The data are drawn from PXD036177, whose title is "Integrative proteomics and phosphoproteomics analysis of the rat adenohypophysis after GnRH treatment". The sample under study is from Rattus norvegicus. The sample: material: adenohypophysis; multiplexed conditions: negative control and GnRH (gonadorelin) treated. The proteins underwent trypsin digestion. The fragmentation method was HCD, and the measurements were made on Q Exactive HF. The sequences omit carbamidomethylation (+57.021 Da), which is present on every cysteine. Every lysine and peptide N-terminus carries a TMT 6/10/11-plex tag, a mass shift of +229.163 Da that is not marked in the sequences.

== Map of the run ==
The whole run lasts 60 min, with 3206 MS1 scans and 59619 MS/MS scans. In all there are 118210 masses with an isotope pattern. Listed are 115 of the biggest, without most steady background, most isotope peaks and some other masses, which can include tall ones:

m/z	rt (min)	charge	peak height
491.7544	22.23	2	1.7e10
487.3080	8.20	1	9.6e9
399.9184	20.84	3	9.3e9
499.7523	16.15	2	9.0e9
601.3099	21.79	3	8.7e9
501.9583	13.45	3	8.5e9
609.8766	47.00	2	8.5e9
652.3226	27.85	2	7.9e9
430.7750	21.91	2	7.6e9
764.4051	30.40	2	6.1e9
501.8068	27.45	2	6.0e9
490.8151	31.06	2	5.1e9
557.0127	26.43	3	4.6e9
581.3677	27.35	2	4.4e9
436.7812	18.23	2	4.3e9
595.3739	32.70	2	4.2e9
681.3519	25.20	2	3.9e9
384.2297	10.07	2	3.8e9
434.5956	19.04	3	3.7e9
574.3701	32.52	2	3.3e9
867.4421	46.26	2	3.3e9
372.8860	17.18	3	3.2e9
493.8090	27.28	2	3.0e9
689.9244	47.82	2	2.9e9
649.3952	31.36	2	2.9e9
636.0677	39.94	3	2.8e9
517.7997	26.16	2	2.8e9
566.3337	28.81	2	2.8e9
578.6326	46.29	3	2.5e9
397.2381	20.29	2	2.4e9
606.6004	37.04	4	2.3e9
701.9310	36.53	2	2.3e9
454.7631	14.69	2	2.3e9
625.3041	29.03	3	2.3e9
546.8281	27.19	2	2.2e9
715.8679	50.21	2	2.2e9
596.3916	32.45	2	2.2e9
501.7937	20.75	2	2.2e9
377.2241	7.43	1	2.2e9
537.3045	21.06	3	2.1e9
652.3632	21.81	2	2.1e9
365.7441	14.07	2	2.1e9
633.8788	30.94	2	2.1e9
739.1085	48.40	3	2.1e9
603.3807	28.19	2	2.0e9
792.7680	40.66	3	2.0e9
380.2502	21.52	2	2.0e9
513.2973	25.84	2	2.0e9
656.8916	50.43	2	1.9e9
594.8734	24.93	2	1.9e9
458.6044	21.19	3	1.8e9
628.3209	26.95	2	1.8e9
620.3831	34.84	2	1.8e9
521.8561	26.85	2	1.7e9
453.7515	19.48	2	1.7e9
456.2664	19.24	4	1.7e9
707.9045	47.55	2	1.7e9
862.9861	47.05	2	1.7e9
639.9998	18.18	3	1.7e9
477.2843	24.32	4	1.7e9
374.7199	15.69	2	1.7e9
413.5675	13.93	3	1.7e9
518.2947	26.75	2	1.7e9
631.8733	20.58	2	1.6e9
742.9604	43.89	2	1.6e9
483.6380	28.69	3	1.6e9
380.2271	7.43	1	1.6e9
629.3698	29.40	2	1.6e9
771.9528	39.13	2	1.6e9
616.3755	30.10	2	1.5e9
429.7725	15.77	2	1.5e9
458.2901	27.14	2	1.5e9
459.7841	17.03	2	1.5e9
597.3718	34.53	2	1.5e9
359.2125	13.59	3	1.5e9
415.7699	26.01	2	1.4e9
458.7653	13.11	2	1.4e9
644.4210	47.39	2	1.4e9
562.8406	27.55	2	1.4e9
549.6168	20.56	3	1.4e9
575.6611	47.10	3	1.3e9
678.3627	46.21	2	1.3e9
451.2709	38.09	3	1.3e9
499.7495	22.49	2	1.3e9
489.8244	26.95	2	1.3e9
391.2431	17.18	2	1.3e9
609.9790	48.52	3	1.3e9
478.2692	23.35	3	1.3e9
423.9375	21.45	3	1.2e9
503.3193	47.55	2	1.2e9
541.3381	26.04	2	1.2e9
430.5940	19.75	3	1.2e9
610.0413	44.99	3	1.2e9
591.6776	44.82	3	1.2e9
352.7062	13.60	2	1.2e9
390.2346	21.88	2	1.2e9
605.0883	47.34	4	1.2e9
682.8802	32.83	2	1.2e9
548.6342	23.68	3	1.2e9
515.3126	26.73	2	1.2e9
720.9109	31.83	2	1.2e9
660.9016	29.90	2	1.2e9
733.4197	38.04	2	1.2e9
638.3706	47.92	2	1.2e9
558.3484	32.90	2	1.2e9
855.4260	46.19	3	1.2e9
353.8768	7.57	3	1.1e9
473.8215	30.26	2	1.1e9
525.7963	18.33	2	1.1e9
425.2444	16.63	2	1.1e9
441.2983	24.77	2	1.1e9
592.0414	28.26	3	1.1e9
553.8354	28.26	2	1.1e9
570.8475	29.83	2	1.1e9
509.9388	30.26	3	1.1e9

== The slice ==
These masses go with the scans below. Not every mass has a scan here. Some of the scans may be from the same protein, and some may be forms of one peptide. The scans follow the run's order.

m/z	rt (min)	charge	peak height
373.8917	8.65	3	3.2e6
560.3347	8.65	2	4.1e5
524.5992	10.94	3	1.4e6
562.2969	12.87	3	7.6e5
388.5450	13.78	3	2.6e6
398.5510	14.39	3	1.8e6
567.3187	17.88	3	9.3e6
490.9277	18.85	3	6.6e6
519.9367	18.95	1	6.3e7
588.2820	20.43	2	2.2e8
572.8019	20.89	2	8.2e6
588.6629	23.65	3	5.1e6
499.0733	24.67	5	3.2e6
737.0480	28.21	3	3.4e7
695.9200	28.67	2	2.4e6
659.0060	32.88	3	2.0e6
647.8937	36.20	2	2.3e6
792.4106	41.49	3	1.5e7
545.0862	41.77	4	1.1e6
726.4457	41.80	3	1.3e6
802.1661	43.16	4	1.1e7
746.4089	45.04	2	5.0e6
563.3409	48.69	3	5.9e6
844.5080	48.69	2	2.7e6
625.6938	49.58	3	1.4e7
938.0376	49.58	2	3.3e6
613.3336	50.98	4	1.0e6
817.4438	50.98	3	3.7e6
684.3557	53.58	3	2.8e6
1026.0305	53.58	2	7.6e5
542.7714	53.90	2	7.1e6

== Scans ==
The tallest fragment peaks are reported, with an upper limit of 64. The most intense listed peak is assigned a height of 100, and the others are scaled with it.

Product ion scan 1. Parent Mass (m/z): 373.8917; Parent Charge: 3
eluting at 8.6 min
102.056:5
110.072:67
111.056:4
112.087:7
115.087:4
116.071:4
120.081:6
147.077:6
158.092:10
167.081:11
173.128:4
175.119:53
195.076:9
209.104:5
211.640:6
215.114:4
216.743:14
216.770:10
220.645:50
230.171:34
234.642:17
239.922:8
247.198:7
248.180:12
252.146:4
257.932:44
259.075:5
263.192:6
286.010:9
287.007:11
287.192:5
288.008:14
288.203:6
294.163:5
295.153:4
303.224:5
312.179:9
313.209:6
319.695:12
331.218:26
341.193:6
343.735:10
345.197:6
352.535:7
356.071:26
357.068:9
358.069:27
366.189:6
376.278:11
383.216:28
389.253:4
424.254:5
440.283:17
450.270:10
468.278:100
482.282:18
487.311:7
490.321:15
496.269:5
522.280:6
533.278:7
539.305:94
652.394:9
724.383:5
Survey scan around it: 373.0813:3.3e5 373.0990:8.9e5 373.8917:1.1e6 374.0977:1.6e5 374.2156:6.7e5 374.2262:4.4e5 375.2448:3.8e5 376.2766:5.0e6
Identified fragments:
  175.12 y1 +R
  312.18 y2 +H
  383.22 y3 +A
  482.28 y4 +V
  539.31 y5 +G
  652.39 y6 +I
  331.22 b1 +T
  468.28 b2 +H
  234.64 b2^2+
  319.70 b4^2+ +IG
  158.09 y1-17
  295.15 y2-17
  366.19 y3-17
  522.28 y5-17
  450.27 b2-18
  303.22 a1
  440.28 a2
  209.10 internal AH
  110.07 imm(H)
  112.09 imm(R-17)
  230.17 tag ion
Peptide: THIGVAHR, firm

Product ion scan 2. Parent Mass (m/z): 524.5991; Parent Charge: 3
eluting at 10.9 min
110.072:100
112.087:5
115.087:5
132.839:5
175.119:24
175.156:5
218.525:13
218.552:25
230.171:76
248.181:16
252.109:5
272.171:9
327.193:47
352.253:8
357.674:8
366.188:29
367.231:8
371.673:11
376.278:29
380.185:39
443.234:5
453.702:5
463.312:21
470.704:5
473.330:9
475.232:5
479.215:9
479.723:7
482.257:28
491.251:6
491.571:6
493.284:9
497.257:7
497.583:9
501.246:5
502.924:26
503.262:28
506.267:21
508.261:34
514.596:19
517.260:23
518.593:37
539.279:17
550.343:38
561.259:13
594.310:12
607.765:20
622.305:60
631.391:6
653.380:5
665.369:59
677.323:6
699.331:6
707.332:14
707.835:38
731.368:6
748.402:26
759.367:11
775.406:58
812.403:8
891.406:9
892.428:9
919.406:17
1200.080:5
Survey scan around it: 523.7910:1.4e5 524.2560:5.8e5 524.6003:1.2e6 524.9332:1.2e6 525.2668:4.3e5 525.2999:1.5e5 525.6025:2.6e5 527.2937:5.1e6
Identified fragments:
  376.28 y1 +K
  463.31 y2 +S
  550.34 y3 +S
  665.37 y4 +D
  812.40 y5 +M[+15.9949]
  475.23 y6^2+ +H
  508.26 b2 +YD
  622.31 b3 +N
  759.37 b4 +H
  380.19 b4^2+
  453.70 b5^2+ +M[+15.9949]
  748.40 y5-64
  443.23 y6-64^2+
  371.67 b4-17^2+
  594.31 a3
  731.37 a4
  502.92 p-64^3+
  110.07 imm(H)
  230.17 tag ion
  503.26 p-64^3+ isotope
Peptide: YDNHM[+15.9949]DSSK selected as M+1, good

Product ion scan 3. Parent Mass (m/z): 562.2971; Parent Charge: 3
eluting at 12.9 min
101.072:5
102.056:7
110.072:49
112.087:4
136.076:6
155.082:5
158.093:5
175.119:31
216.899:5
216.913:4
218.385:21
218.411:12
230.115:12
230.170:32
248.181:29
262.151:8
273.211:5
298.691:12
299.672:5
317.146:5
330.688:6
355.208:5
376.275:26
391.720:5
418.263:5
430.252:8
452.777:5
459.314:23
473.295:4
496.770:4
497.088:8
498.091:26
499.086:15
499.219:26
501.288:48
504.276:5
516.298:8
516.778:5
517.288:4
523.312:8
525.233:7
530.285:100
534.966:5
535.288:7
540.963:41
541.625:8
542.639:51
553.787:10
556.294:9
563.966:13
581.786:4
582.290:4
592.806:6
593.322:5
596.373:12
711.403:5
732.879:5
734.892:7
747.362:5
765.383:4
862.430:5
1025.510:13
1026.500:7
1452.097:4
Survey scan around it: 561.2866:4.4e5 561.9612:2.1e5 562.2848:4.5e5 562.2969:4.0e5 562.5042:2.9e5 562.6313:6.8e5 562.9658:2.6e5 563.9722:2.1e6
Identified fragments:
  376.28 y1 +K
  523.31 y2 +M[+15.9949]
  330.69 y3^2+ +H
  592.81 y9^2+
  430.25 b2 +EA
  501.29 b3 +A
  1025.51 b9
  581.79 b10^2+ +H
  459.31 y2-64
  596.37 y3-64
  298.69 y3-64^2+
  711.40 y4-64
  473.30 a3
  540.96 p-64^3+
  556.29 p-18^3+
  525.23 internal PPGSAD
  102.06 imm(E)
  110.07 imm(H)
  230.17 tag ion
  582.29 b10^2+ isotope
Peptide: EAAPPGSADHM[+15.9949]K, good

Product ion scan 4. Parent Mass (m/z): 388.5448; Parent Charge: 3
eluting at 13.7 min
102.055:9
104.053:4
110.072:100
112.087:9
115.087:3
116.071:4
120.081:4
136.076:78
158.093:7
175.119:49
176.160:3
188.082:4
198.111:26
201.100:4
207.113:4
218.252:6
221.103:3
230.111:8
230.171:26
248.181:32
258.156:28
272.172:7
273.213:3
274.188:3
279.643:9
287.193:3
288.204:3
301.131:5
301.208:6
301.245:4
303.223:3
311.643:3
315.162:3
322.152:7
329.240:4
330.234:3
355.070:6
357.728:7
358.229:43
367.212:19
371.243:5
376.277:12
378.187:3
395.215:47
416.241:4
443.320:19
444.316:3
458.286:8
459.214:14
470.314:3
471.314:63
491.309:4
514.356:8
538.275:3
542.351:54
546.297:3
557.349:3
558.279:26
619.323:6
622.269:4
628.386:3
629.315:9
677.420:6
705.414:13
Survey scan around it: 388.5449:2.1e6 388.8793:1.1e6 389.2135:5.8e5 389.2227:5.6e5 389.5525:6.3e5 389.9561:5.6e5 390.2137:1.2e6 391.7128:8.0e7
Identified fragments:
  175.12 y1 +R
  322.15 y2 +M[+15.9949]
  459.21 y3 +H
  230.11 y3^2+
  311.64 y4^2+ +Y
  301.21 b1 +A
  358.23 b2 +G
  471.31 b3 +L
  542.35 b4 +A
  705.41 b5 +Y
  158.09 y1-17
  258.16 y2-64
  395.22 y3-64
  198.11 y3-64^2+
  558.28 y4-64
  279.64 y4-64^2+
  629.32 y5-64
  273.21 a1
  330.23 a2
  443.32 a3
  514.36 a4
  677.42 a5
  367.21 p-64^3+
  301.13 internal YH
  104.05 imm(M)
  110.07 imm(H)
  112.09 imm(R-17)
  136.08 imm(Y)
  230.17 tag ion
Peptide: AGLAYHM[+15.9949]R, firm

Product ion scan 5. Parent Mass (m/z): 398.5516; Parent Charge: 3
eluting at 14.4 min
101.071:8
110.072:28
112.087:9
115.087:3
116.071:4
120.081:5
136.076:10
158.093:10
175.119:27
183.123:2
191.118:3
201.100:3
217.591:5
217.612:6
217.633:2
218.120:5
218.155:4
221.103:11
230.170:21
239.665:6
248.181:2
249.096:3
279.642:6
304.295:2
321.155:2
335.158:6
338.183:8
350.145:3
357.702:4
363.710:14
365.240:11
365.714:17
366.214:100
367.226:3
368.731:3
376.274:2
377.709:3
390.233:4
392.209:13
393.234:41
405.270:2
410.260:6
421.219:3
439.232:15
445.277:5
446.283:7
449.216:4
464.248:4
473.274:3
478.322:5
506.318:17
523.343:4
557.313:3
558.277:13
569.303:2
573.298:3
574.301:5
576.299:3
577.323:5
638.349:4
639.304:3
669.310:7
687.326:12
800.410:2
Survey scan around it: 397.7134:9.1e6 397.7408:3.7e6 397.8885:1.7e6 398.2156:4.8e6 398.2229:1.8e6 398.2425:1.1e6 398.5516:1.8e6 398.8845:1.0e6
Identified fragments: no ion series assigned
Peptide: unknown

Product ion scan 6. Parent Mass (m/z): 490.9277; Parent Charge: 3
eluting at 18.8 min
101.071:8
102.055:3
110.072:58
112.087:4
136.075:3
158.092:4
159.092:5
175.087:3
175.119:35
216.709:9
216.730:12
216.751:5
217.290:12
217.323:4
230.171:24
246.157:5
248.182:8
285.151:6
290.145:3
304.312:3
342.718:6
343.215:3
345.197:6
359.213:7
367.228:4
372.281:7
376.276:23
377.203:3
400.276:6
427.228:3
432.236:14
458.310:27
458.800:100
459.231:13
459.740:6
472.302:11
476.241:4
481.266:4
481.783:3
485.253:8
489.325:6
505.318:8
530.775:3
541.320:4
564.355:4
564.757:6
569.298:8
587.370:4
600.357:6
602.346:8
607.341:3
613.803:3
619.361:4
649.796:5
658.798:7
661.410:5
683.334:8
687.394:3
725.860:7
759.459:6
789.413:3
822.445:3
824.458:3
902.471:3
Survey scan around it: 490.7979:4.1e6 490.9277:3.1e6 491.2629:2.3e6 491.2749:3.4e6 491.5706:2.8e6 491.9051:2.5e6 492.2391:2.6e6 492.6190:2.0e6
Identified fragments:
  175.12 y1 +R
  246.16 y2 +A
  432.24 y3 +W
  569.30 y4 +H
  285.15 y4^2+
  683.33 y5 +N
  359.21 b1 +E
  472.30 b2 +L
  600.36 b3 +Q
  687.39 b4 +S
  902.47 b6 +TN
  158.09 y1-17
  485.25 p-17^3+
  101.07 imm(Q)
  102.06 imm(E)
  110.07 imm(H)
  112.09 imm(R-17)
  159.09 imm(W)
  230.17 tag ion
Peptide: ELQSTNHWAR, firm

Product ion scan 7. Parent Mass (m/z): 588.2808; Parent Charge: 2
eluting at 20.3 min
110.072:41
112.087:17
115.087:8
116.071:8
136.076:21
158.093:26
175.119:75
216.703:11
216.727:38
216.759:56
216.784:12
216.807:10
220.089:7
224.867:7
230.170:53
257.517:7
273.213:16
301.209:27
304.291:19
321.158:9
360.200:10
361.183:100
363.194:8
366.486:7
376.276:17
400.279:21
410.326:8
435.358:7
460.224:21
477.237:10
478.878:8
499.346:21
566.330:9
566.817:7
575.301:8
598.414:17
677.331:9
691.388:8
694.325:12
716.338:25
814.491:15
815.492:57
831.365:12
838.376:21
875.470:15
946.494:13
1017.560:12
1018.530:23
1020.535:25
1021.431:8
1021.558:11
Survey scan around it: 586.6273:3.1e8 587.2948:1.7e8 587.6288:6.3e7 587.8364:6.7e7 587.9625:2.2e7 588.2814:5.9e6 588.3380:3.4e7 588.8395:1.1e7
Identified fragments:
  175.12 y1 +R
  716.34 y6
  831.37 y7 +D
  460.22 b2 +DD
  694.33 b4 +FS
  838.38 b6 +SG
  158.09 y1-17
  321.16 y2-17
  112.09 imm(R-17)
  136.08 imm(Y)
  230.17 tag ion
Peptide: DDFSSGYR, firm

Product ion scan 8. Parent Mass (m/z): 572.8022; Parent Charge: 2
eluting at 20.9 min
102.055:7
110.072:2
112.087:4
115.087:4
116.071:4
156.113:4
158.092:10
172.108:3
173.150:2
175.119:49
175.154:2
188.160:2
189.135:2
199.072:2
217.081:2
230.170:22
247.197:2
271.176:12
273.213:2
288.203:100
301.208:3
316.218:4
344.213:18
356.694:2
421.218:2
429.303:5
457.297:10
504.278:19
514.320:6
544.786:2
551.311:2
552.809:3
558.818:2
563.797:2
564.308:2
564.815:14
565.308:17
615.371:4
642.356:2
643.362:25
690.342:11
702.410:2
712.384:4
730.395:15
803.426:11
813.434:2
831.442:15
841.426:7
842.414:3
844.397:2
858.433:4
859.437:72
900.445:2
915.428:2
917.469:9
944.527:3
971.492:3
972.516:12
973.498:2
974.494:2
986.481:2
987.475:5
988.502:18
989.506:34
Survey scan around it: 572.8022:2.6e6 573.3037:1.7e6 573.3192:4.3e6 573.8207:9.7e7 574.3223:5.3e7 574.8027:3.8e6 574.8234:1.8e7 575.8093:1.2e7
Identified fragments:
  189.14 y1 +R[+14.0157]
  844.40 y8
  301.21 b1 +A
  551.31 b3 +YS
  842.41 b6 +SFG
  172.11 y1-17
  273.21 a1
  563.80 p-18^2+
  230.17 tag ion
Peptide: AYSSFGGGR[+14.0157], speculative

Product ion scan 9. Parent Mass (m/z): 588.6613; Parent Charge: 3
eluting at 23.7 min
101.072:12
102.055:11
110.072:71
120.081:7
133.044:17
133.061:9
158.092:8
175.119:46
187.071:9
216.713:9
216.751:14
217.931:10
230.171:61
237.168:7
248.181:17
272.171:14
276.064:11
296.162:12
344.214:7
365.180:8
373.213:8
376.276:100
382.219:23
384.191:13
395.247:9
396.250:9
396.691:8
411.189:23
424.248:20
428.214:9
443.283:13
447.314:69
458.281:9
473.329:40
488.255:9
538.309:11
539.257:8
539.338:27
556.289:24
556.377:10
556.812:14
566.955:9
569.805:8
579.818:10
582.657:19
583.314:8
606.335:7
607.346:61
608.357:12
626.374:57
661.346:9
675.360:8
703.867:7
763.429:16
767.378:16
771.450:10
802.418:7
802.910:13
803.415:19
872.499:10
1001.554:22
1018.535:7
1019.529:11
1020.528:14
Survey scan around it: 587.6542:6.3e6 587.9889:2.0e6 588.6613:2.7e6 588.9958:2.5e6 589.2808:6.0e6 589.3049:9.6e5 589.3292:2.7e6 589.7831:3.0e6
Identified fragments:
  376.28 y1 +K
  539.34 y2 +Y
  626.37 y3 +S
  763.43 y4 +H
  382.22 y4^2+
  661.35 y9^2+
  344.21 b1 +N
  443.28 b2 +V
  771.45 b5 +ISQ
  872.50 b6 +T
  1001.55 b7 +E
  569.81 b8^2+ +H
  608.36 y3-18
  373.21 y4-18^2+
  488.26 y6-18^2+
  582.66 p-18^3+
  101.07 imm(Q)
  102.06 imm(E)
  110.07 imm(H)
  230.17 tag ion
Peptide: NVISQTEHSYK, firm

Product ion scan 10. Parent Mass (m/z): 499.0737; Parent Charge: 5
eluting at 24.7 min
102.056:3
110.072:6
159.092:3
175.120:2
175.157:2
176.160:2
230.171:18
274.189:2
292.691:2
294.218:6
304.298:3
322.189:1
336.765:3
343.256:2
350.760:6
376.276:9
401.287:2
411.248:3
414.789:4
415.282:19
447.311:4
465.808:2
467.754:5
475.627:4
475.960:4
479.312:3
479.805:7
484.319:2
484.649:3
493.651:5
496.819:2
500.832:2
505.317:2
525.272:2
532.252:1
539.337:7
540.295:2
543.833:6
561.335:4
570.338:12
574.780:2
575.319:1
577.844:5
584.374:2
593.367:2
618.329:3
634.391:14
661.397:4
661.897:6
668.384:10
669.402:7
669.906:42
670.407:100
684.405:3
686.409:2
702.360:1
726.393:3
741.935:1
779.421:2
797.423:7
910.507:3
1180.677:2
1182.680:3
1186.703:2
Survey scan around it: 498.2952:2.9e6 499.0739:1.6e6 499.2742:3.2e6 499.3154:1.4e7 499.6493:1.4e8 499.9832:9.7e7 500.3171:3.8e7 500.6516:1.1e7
Identified fragments:
  175.12 y1 +R
  274.19 y2 +V
  411.25 y3 +H
  540.30 y4 +E
  574.78 y9^2+
  414.79 b4^2+
  479.31 b5^2+ +E
  543.83 b6^2+ +E
  593.37 b7^2+ +V
  575.32 b12^3+
  618.33 b13^3+ +E
  102.06 imm(E)
  110.07 imm(H)
  230.17 tag ion
Peptide: GALKEEVASHDQEVEHVR, good

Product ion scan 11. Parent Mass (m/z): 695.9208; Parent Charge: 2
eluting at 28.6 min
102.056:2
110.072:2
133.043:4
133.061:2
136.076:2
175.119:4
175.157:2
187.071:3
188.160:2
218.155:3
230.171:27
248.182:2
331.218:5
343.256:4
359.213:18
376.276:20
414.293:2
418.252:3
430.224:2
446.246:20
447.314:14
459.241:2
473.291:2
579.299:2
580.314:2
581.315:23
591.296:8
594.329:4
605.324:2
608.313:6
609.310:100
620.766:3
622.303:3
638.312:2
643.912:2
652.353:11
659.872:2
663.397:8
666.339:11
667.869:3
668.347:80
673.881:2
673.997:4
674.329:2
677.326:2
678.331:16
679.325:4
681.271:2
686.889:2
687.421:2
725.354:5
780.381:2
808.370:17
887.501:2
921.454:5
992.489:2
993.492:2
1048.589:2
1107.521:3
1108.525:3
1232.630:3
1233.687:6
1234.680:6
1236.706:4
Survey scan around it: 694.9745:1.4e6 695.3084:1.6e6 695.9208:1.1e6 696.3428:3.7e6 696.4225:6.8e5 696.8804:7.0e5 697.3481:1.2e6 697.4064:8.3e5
Identified fragments:
  376.28 y1 +K
  1048.59 y8
  343.26 b1 +L
  414.29 b2 +A
  887.50 b7
  102.06 imm(E)
  230.17 tag ion
Peptide: LASSEGLQK, speculative

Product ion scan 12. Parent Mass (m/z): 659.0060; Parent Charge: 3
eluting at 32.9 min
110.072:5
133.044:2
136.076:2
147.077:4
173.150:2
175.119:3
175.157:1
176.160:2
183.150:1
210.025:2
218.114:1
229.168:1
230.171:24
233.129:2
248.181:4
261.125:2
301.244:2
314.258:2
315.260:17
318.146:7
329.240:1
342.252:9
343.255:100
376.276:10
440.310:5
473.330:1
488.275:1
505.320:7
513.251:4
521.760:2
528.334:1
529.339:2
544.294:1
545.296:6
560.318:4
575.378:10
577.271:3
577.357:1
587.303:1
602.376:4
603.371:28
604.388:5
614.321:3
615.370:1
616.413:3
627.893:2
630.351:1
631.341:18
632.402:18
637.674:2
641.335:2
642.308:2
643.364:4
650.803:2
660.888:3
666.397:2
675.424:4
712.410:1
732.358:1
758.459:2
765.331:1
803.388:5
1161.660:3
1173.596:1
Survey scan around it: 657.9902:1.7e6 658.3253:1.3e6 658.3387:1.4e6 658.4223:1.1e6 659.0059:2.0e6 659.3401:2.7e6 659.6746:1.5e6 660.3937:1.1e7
Identified fragments:
  376.28 y1 +K
  505.32 y2 +E
  604.39 y3 +V
  675.42 y4 +A
  529.34 b2 +WL
  666.40 b3 +H
  513.25 b6^2+ +N[+0.9840]ED
  577.27 b7^2+ +Q
  650.80 b8^2+ +M[+15.9949]
  758.46 y5-64
  637.67 p-64^3+
  110.07 imm(H)
  230.17 tag ion
Peptide: WLHN[+0.9840]EDQM[+15.9949]AVEK, good

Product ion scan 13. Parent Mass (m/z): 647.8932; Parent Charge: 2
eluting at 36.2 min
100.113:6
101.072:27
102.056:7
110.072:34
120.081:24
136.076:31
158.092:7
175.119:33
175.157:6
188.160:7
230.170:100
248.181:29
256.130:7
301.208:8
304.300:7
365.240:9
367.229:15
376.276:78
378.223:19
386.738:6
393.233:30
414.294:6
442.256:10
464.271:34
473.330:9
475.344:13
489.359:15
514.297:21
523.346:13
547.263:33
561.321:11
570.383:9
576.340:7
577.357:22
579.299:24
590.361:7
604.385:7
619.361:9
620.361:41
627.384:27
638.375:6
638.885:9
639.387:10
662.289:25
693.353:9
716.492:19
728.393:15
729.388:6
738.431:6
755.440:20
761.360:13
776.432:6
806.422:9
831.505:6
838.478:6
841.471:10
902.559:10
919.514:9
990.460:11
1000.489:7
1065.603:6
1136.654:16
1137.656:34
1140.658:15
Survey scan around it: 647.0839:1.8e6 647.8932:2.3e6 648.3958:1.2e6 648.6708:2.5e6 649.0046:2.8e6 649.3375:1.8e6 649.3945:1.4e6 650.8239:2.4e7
Identified fragments:
  376.28 y1 +K
  489.36 y2 +L
  716.49 y4 +NI
  831.51 y5 +D
  902.56 y6 +A
  393.23 b1 +Y
  464.27 b2 +A
  579.30 b3 +D
  693.35 b4 +N
  806.42 b5 +I
  919.51 b6 +L
  365.24 a1
  638.89 p-18^2+
  639.39 p-17^2+
  136.08 imm(Y)
  230.17 tag ion
Peptide: YADNILK, good

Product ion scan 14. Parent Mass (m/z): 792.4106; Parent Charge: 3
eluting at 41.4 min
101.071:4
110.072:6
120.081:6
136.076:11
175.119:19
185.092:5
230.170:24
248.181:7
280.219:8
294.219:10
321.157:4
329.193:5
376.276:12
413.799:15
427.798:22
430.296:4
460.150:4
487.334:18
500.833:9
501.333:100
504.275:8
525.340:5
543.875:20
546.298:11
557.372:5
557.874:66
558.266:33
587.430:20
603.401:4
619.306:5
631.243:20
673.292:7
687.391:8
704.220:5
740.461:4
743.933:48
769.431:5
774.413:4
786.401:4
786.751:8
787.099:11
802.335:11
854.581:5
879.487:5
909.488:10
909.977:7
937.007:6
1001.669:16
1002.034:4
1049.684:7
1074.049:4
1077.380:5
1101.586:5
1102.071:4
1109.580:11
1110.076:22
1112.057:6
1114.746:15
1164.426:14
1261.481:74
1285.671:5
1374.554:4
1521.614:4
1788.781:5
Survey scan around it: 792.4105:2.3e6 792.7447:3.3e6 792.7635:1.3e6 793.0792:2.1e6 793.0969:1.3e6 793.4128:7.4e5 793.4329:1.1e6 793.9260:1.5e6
Identified fragments:
  175.12 y1 +R
  558.27 y4 +GYY
  673.29 y5 +D
  802.34 y6 +E
  1077.38 y8 +CD
  1164.43 y9 +S
  1261.48 y10 +P
  631.24 y10^2+
  1374.55 y11 +I
  1521.61 y12 +F
  1788.78 y15 +PGI
  587.43 b1 +K
  294.22 b1^2+
  854.58 b4 +PGI
  427.80 b4^2+
  1001.67 b5 +F
  501.33 b5^2+
  1114.75 b6 +I
  557.87 b6^2+
  909.49 b12^2+
  321.16 y2-17
  786.40 p-18^3+
  185.09 internal PS
  460.15 internal PSCD
  704.22 internal PSCDED
  120.08 imm(F)
  136.08 imm(Y)
  230.17 tag ion
Peptide: KPGIFIPSCDEDGYYR, firm

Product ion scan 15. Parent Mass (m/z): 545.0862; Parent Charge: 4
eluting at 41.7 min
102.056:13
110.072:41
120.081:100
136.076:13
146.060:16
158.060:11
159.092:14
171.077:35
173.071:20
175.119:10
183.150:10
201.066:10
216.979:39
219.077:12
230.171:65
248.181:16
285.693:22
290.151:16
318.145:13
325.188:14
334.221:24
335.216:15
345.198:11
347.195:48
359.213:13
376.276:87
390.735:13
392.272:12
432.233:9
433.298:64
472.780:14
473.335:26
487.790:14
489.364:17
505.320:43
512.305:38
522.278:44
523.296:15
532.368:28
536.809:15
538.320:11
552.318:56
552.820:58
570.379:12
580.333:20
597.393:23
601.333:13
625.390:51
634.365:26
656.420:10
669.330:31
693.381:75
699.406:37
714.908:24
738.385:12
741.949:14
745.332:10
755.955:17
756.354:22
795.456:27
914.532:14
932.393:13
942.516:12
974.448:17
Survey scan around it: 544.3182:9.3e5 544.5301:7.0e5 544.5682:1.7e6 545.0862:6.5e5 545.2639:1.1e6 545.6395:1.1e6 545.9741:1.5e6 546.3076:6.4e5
Identified fragments:
  376.28 y1 +K
  473.34 y2 +P
  570.38 y3 +P
  285.69 y3^2+
  334.22 y4^2+ +P
  512.31 y8^2+
  699.41 b9^2+
  755.96 b10^2+ +L
  795.46 b11-18^2+
  102.06 imm(E)
  230.17 tag ion
Peptide: LLPEKDDAGLPPPK, good

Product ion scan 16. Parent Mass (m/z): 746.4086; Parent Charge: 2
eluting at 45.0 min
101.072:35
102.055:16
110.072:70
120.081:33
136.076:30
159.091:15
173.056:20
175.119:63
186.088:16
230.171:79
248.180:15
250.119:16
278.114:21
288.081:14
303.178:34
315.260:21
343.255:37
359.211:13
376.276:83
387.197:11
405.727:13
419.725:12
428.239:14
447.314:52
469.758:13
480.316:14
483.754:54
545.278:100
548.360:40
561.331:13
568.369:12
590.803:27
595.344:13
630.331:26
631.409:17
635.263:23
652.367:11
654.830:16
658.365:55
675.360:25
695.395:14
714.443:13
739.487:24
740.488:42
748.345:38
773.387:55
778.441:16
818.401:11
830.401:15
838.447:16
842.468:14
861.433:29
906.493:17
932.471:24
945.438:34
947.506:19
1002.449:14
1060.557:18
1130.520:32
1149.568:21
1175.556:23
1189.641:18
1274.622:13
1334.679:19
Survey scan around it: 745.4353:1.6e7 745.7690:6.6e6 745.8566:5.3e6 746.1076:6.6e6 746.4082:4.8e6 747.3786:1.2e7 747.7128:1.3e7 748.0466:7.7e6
Identified fragments:
  175.12 y1 +R
  303.18 y2 +Q
  818.40 y7
  1149.57 y10 +SML
  343.26 b1 +L
  561.33 b3 +SM
  947.51 b7
  1189.64 b9 +LE
  315.26 a1
  101.07 imm(Q)
  102.06 imm(E)
  230.17 tag ion
Peptide: LSMLSGELEQR, good

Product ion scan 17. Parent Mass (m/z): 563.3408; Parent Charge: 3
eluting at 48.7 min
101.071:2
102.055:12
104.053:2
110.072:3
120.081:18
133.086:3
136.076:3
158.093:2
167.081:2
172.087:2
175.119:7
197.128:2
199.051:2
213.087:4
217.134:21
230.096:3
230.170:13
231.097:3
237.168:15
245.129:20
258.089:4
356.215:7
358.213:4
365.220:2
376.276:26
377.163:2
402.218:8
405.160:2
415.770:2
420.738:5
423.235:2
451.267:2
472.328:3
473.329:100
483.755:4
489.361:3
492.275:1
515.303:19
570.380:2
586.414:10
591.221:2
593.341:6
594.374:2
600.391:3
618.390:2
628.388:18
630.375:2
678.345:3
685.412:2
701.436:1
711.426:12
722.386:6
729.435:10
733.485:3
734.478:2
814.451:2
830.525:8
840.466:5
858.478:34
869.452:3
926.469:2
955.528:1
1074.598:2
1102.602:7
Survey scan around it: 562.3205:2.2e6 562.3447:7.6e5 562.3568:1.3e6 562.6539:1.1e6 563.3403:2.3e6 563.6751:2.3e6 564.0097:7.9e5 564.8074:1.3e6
Identified fragments:
  376.28 y1 +K
  473.33 y2 +P
  237.17 y2^2+
  586.41 y3 +L
  733.49 y4 +F
  415.77 y5^2+ +P
  402.22 b2 +GD
  515.30 b3 +L
  628.39 b4 +I
  729.44 b5 +T
  858.48 b6 +E
  955.53 b7 +P
  1102.60 b8 +F
  711.43 b5-18
  840.47 b6-18
  600.39 a4
  701.44 a5
  1074.60 a8
  213.09 internal TE-18
  217.13 internal PF-28
  231.10 internal TE
  245.13 internal PF
  358.21 internal PFL
  102.06 imm(E)
  120.08 imm(F)
  230.17 tag ion
Peptide: GDLITEPFLPK, firm

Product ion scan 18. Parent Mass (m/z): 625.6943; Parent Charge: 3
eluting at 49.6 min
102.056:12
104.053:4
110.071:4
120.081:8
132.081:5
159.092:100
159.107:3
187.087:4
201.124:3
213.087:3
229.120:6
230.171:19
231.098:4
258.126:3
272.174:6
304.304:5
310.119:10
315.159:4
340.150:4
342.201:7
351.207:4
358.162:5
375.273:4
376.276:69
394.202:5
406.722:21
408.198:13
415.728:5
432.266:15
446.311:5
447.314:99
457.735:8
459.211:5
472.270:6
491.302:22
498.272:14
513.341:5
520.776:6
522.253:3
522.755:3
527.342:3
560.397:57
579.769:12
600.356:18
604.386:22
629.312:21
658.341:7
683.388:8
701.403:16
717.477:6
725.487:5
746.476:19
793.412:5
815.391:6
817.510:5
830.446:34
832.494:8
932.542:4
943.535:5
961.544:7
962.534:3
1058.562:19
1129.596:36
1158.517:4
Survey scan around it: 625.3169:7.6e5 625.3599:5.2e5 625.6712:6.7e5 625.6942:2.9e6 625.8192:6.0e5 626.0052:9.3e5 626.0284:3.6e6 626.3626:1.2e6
Identified fragments:
  376.28 y1 +K
  447.31 y2 +A
  560.40 y3 +L
  746.48 y4 +W
  817.51 y5 +A
  932.54 y6 +D
  432.27 b2 +TT
  600.36 b4 +PA
  701.40 b5 +T
  830.45 b6 +E
  943.54 b7 +L
  1058.56 b8 +D
  1129.60 b9 +A
  683.39 b5-18
  201.12 internal LD-28
  213.09 internal TE-18
  229.12 internal LD
  231.10 internal TE
  258.13 internal AW
  340.15 internal ELD-18
  358.16 internal ELD
  459.21 internal TELD
  102.06 imm(E)
  159.09 imm(W)
  230.17 tag ion
Peptide: TTPATELDAWLAK, firm

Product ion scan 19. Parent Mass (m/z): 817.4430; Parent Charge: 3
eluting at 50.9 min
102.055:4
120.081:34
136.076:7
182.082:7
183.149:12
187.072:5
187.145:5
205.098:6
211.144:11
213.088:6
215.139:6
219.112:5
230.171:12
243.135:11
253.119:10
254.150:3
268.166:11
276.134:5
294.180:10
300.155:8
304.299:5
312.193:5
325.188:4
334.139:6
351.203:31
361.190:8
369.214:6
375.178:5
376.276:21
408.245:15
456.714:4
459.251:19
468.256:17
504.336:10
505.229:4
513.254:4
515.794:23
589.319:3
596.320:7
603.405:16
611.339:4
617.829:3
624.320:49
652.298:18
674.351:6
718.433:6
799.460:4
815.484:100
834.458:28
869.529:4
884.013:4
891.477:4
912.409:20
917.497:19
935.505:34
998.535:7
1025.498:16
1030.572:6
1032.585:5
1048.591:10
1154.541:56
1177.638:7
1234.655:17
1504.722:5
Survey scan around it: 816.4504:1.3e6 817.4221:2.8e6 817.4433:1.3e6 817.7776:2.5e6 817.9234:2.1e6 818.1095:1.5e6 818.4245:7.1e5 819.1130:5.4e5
Identified fragments:
  376.28 y1 +K
  504.34 y2 +Q
  603.41 y3 +V
  718.43 y4 +D
  815.48 y5 +P
  408.25 y5^2+
  505.23 b2 +DC
  652.30 b3 +F
  912.41 b5 +PY
  1025.50 b6 +L
  1154.54 b7 +E
  351.20 y4-17^2+
  183.15 internal PL-28
  187.15 internal TI-28
  211.14 internal PL
  213.09 internal PD
  215.14 internal TI
  243.14 internal LE
  268.17 internal PLG
  294.18 internal TIP-18
  312.19 internal TIP
  369.21 internal PLGT
  102.06 imm(E)
  120.08 imm(F)
  136.08 imm(Y)
  230.17 tag ion
Peptide: DCFPYLEPLGTIPDVQK, firm

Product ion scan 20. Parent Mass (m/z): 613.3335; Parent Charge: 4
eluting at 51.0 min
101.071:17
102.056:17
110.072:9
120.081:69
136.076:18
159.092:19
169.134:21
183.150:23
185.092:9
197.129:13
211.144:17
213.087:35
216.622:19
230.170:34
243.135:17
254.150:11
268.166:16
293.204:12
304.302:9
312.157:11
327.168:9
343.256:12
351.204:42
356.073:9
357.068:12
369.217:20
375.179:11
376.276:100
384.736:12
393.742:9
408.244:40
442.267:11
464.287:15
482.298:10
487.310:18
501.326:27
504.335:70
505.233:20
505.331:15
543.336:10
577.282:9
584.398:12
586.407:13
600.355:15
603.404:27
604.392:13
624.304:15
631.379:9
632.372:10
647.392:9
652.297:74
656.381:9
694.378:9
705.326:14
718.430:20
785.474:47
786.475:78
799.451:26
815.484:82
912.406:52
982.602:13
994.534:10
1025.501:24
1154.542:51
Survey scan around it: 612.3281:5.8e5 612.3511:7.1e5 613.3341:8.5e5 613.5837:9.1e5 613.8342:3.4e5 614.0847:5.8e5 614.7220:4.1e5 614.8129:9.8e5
Same neutral mass as scan 19, at another charge and at about the same time. The peaks in common include that scan's b6, b7, y1, y2, y3, y4, y5 and y5^2+.
Identified fragments:
  376.28 y1 +K
  504.34 y2 +Q
  603.40 y3 +V
  718.43 y4 +D
  815.48 y5 +P
  408.24 y5^2+
  505.23 b2 +DC
  652.30 b3 +F
  912.41 b5 +PY
  1025.50 b6 +L
  1154.54 b7 +E
  487.31 y2-17
  351.20 y4-17^2+
  624.30 a3
  183.15 internal PL-28
  185.09 internal PD-28
  211.14 internal PL
  213.09 internal PD
  243.14 internal LE
  268.17 internal PLG
  312.16 internal PDV
  369.22 internal PLGT
  482.30 internal PLGTI
  101.07 imm(Q)
  102.06 imm(E)
  120.08 imm(F)
  136.08 imm(Y)
  230.17 tag ion
Peptide: DCFPYLEPLGTIPDVQK, firm

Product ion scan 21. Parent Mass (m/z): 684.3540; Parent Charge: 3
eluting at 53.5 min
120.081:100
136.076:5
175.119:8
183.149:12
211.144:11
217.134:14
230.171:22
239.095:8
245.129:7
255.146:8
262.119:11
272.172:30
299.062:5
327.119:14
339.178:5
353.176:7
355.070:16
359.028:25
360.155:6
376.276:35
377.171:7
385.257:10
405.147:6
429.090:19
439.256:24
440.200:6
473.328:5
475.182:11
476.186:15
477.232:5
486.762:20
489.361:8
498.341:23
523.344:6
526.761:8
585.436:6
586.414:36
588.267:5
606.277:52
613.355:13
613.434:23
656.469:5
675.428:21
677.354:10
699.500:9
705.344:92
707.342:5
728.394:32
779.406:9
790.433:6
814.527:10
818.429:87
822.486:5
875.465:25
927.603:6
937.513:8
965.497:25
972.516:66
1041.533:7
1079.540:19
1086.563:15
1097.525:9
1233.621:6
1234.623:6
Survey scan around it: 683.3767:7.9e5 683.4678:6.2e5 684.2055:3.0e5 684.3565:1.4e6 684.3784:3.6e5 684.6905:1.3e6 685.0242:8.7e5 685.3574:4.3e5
Identified fragments:
  175.12 y1 +R
  272.17 y2 +P
  385.26 y3 +I
  498.34 y4 +I
  728.39 y6 +DD
  875.47 y7 +F
  972.52 y8 +P
  486.76 y8^2+
  1086.56 y9 +N
  1233.62 y10 +F
  477.23 b2 +SC
  606.28 b3 +E
  705.34 b4 +V
  818.43 b5 +L
  965.50 b6 +F
  1079.54 b7 +N
  255.15 y2-17
  779.41 y13-17^2+
  588.27 b3-18
  677.35 a4
  790.43 a5
  183.15 internal IP-28
  211.14 internal IP
  217.13 internal PF-28
  245.13 internal PF
  262.12 internal FN
  360.16 internal PFD
  439.26 internal DIIP
  475.18 internal PFDD
  120.08 imm(F)
  230.17 tag ion
  1234.62 y10 isotope
Peptide: SCEVLFNPFDDIIPR, firm

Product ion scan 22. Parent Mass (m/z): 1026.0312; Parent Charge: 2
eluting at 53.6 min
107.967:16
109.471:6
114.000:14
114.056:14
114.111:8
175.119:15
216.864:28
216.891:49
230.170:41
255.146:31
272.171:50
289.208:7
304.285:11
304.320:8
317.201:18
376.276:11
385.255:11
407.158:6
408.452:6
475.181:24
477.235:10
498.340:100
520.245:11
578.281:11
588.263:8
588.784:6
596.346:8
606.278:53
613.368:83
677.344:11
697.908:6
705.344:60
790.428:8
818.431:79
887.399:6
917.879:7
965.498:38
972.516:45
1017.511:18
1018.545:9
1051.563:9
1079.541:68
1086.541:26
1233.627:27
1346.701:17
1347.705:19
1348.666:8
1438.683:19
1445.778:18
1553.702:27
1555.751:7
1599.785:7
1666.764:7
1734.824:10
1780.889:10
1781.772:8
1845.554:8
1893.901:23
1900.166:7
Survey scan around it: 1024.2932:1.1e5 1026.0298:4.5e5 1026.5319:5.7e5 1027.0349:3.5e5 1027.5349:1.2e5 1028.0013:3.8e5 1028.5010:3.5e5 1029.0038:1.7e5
Same neutral mass as scan 21, at another charge and at about the same time. Recurring here: that scan's b7, y1, y2, y3, y4, y8, y9 and y10.
Identified fragments:
  175.12 y1 +R
  272.17 y2 +P
  385.26 y3 +I
  498.34 y4 +I
  613.37 y5 +D
  972.52 y8 +PFD
  1086.54 y9 +N
  1233.63 y10 +F
  1346.70 y11 +L
  1445.78 y12 +V
  317.20 b1 +S
  477.24 b2 +C
  606.28 b3 +E
  705.34 b4 +V
  818.43 b5 +L
  965.50 b6 +F
  1079.54 b7 +N
  1438.68 b10 +PFD
  1553.70 b11 +D
  255.15 y2-17
  596.35 y5-17
  588.26 b3-18
  289.21 a1
  578.28 a3
  677.34 a4
  790.43 a5
  1017.51 p-17^2+
  475.18 internal PFDD
  230.17 tag ion
  1347.71 y11 isotope
Peptide: SCEVLFNPFDDIIPR, firm

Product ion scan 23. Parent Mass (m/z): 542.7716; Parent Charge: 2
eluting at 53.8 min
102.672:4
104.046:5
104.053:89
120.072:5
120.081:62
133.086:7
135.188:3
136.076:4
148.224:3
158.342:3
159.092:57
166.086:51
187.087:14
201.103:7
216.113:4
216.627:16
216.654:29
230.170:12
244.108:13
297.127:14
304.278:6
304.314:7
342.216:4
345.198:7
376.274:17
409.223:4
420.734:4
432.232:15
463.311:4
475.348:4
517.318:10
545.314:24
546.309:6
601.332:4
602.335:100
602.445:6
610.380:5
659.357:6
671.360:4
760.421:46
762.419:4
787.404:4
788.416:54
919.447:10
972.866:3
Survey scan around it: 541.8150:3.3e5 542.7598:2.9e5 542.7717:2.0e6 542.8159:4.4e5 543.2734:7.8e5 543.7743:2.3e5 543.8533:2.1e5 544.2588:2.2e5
Identified fragments:
  166.09 y1 +F
  297.13 y2 +M
  345.20 b1 +D
  432.23 b2 +S
  545.31 b3 +I
  602.34 b4 +G
  788.42 b5 +W
  919.45 b6 +M
  517.32 a3
  760.42 a5
  216.11 internal GW-28
  244.11 internal GW
  104.05 imm(M)
  120.08 imm(F)
  159.09 imm(W)
  230.17 tag ion
Peptide: DSIGWMF, tentative / DSLGWMF, tentative

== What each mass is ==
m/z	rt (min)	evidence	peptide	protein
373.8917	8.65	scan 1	THIGVAHR	Ccdc92
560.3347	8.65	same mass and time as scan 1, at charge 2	THIGVAHR	Ccdc92
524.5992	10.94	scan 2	YDNHM[+15.9949]DSSK selected as M+1	Cgn
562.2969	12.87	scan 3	EAAPPGSADHM[+15.9949]K	Cgn
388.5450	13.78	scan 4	AGLAYHM[+15.9949]R	Zfp512
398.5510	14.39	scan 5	unassigned	-
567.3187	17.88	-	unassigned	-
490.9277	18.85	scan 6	ELQSTNHWAR	Cgn
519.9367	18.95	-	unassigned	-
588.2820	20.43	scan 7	DDFSSGYR	Eif4h
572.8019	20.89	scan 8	AYSSFGGGR[+14.0157] (only a guess)	Eif4h, if the peptide is right
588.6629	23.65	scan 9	NVISQTEHSYK	Extl3
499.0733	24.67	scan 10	GALKEEVASHDQEVEHVR	Cgn
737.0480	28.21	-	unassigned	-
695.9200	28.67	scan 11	LASSEGLQK (only a guess)	Cgn, if the peptide is right
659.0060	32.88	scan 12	WLHN[+0.9840]EDQM[+15.9949]AVEK	Taldo1
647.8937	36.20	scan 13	YADNILK	Slc35a2
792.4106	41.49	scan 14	KPGIFIPSCDEDGYYR	Spock2
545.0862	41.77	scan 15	LLPEKDDAGLPPPK	Extl3
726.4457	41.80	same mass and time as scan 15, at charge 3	LLPEKDDAGLPPPK	Extl3
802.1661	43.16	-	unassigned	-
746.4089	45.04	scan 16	LSMLSGELEQR	Ccdc92
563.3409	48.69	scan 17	GDLITEPFLPK	Slc35a2
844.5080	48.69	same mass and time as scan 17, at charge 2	GDLITEPFLPK	Slc35a2
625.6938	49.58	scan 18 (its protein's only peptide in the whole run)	TTPATELDAWLAK	Bles03 (rests on one peptide)
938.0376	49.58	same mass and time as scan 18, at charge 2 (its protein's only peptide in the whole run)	TTPATELDAWLAK	Bles03 (rests on one peptide)
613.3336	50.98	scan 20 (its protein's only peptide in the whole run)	DCFPYLEPLGTIPDVQK	Plcl1 (rests on one peptide)
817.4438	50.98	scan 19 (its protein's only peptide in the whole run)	DCFPYLEPLGTIPDVQK	Plcl1 (rests on one peptide)
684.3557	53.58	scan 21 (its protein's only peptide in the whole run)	SCEVLFNPFDDIIPR	Cwc27 (rests on one peptide)
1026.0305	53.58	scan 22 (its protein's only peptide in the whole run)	SCEVLFNPFDDIIPR	Cwc27 (rests on one peptide)
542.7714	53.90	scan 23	DSIGWMF (I or L uncertain)	Spock2

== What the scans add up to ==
- Scans 1 and 16: 2 peptides of Coiled-coil domain containing 92 (Ccdc92, D3ZBX9). These scans cover residues 135-145 and 281-288 of its 325 residues.
- Scans 2, 3, 6 and 10: 4 peptides of Cingulin (Cgn, A0ABK0LBY8). These scans cover residues 224-233, 237-245, 298-309 and 512-529 of its 1213 residues. Scan 11 may belong here too.
- Scans 9 and 15: 2 peptides of Exostosin-like 3 (Extl3, F7F308). These scans cover residues 133-143 and 159-172 of its 919 residues.
- Scans 13 and 17: 2 peptides of Solute carrier family 35 member A2 (Slc35a2, A0A8I6G5I8). These scans cover residues 291-297 and 377-387 of its 419 residues.
- Scans 14 and 23: 2 peptides of SPARC/osteonectin, cwcv and kazal like domains proteoglycan 2 (Spock2, A0ABK0M3A9). These scans cover residues 247-253 and 328-343 of its 464 residues.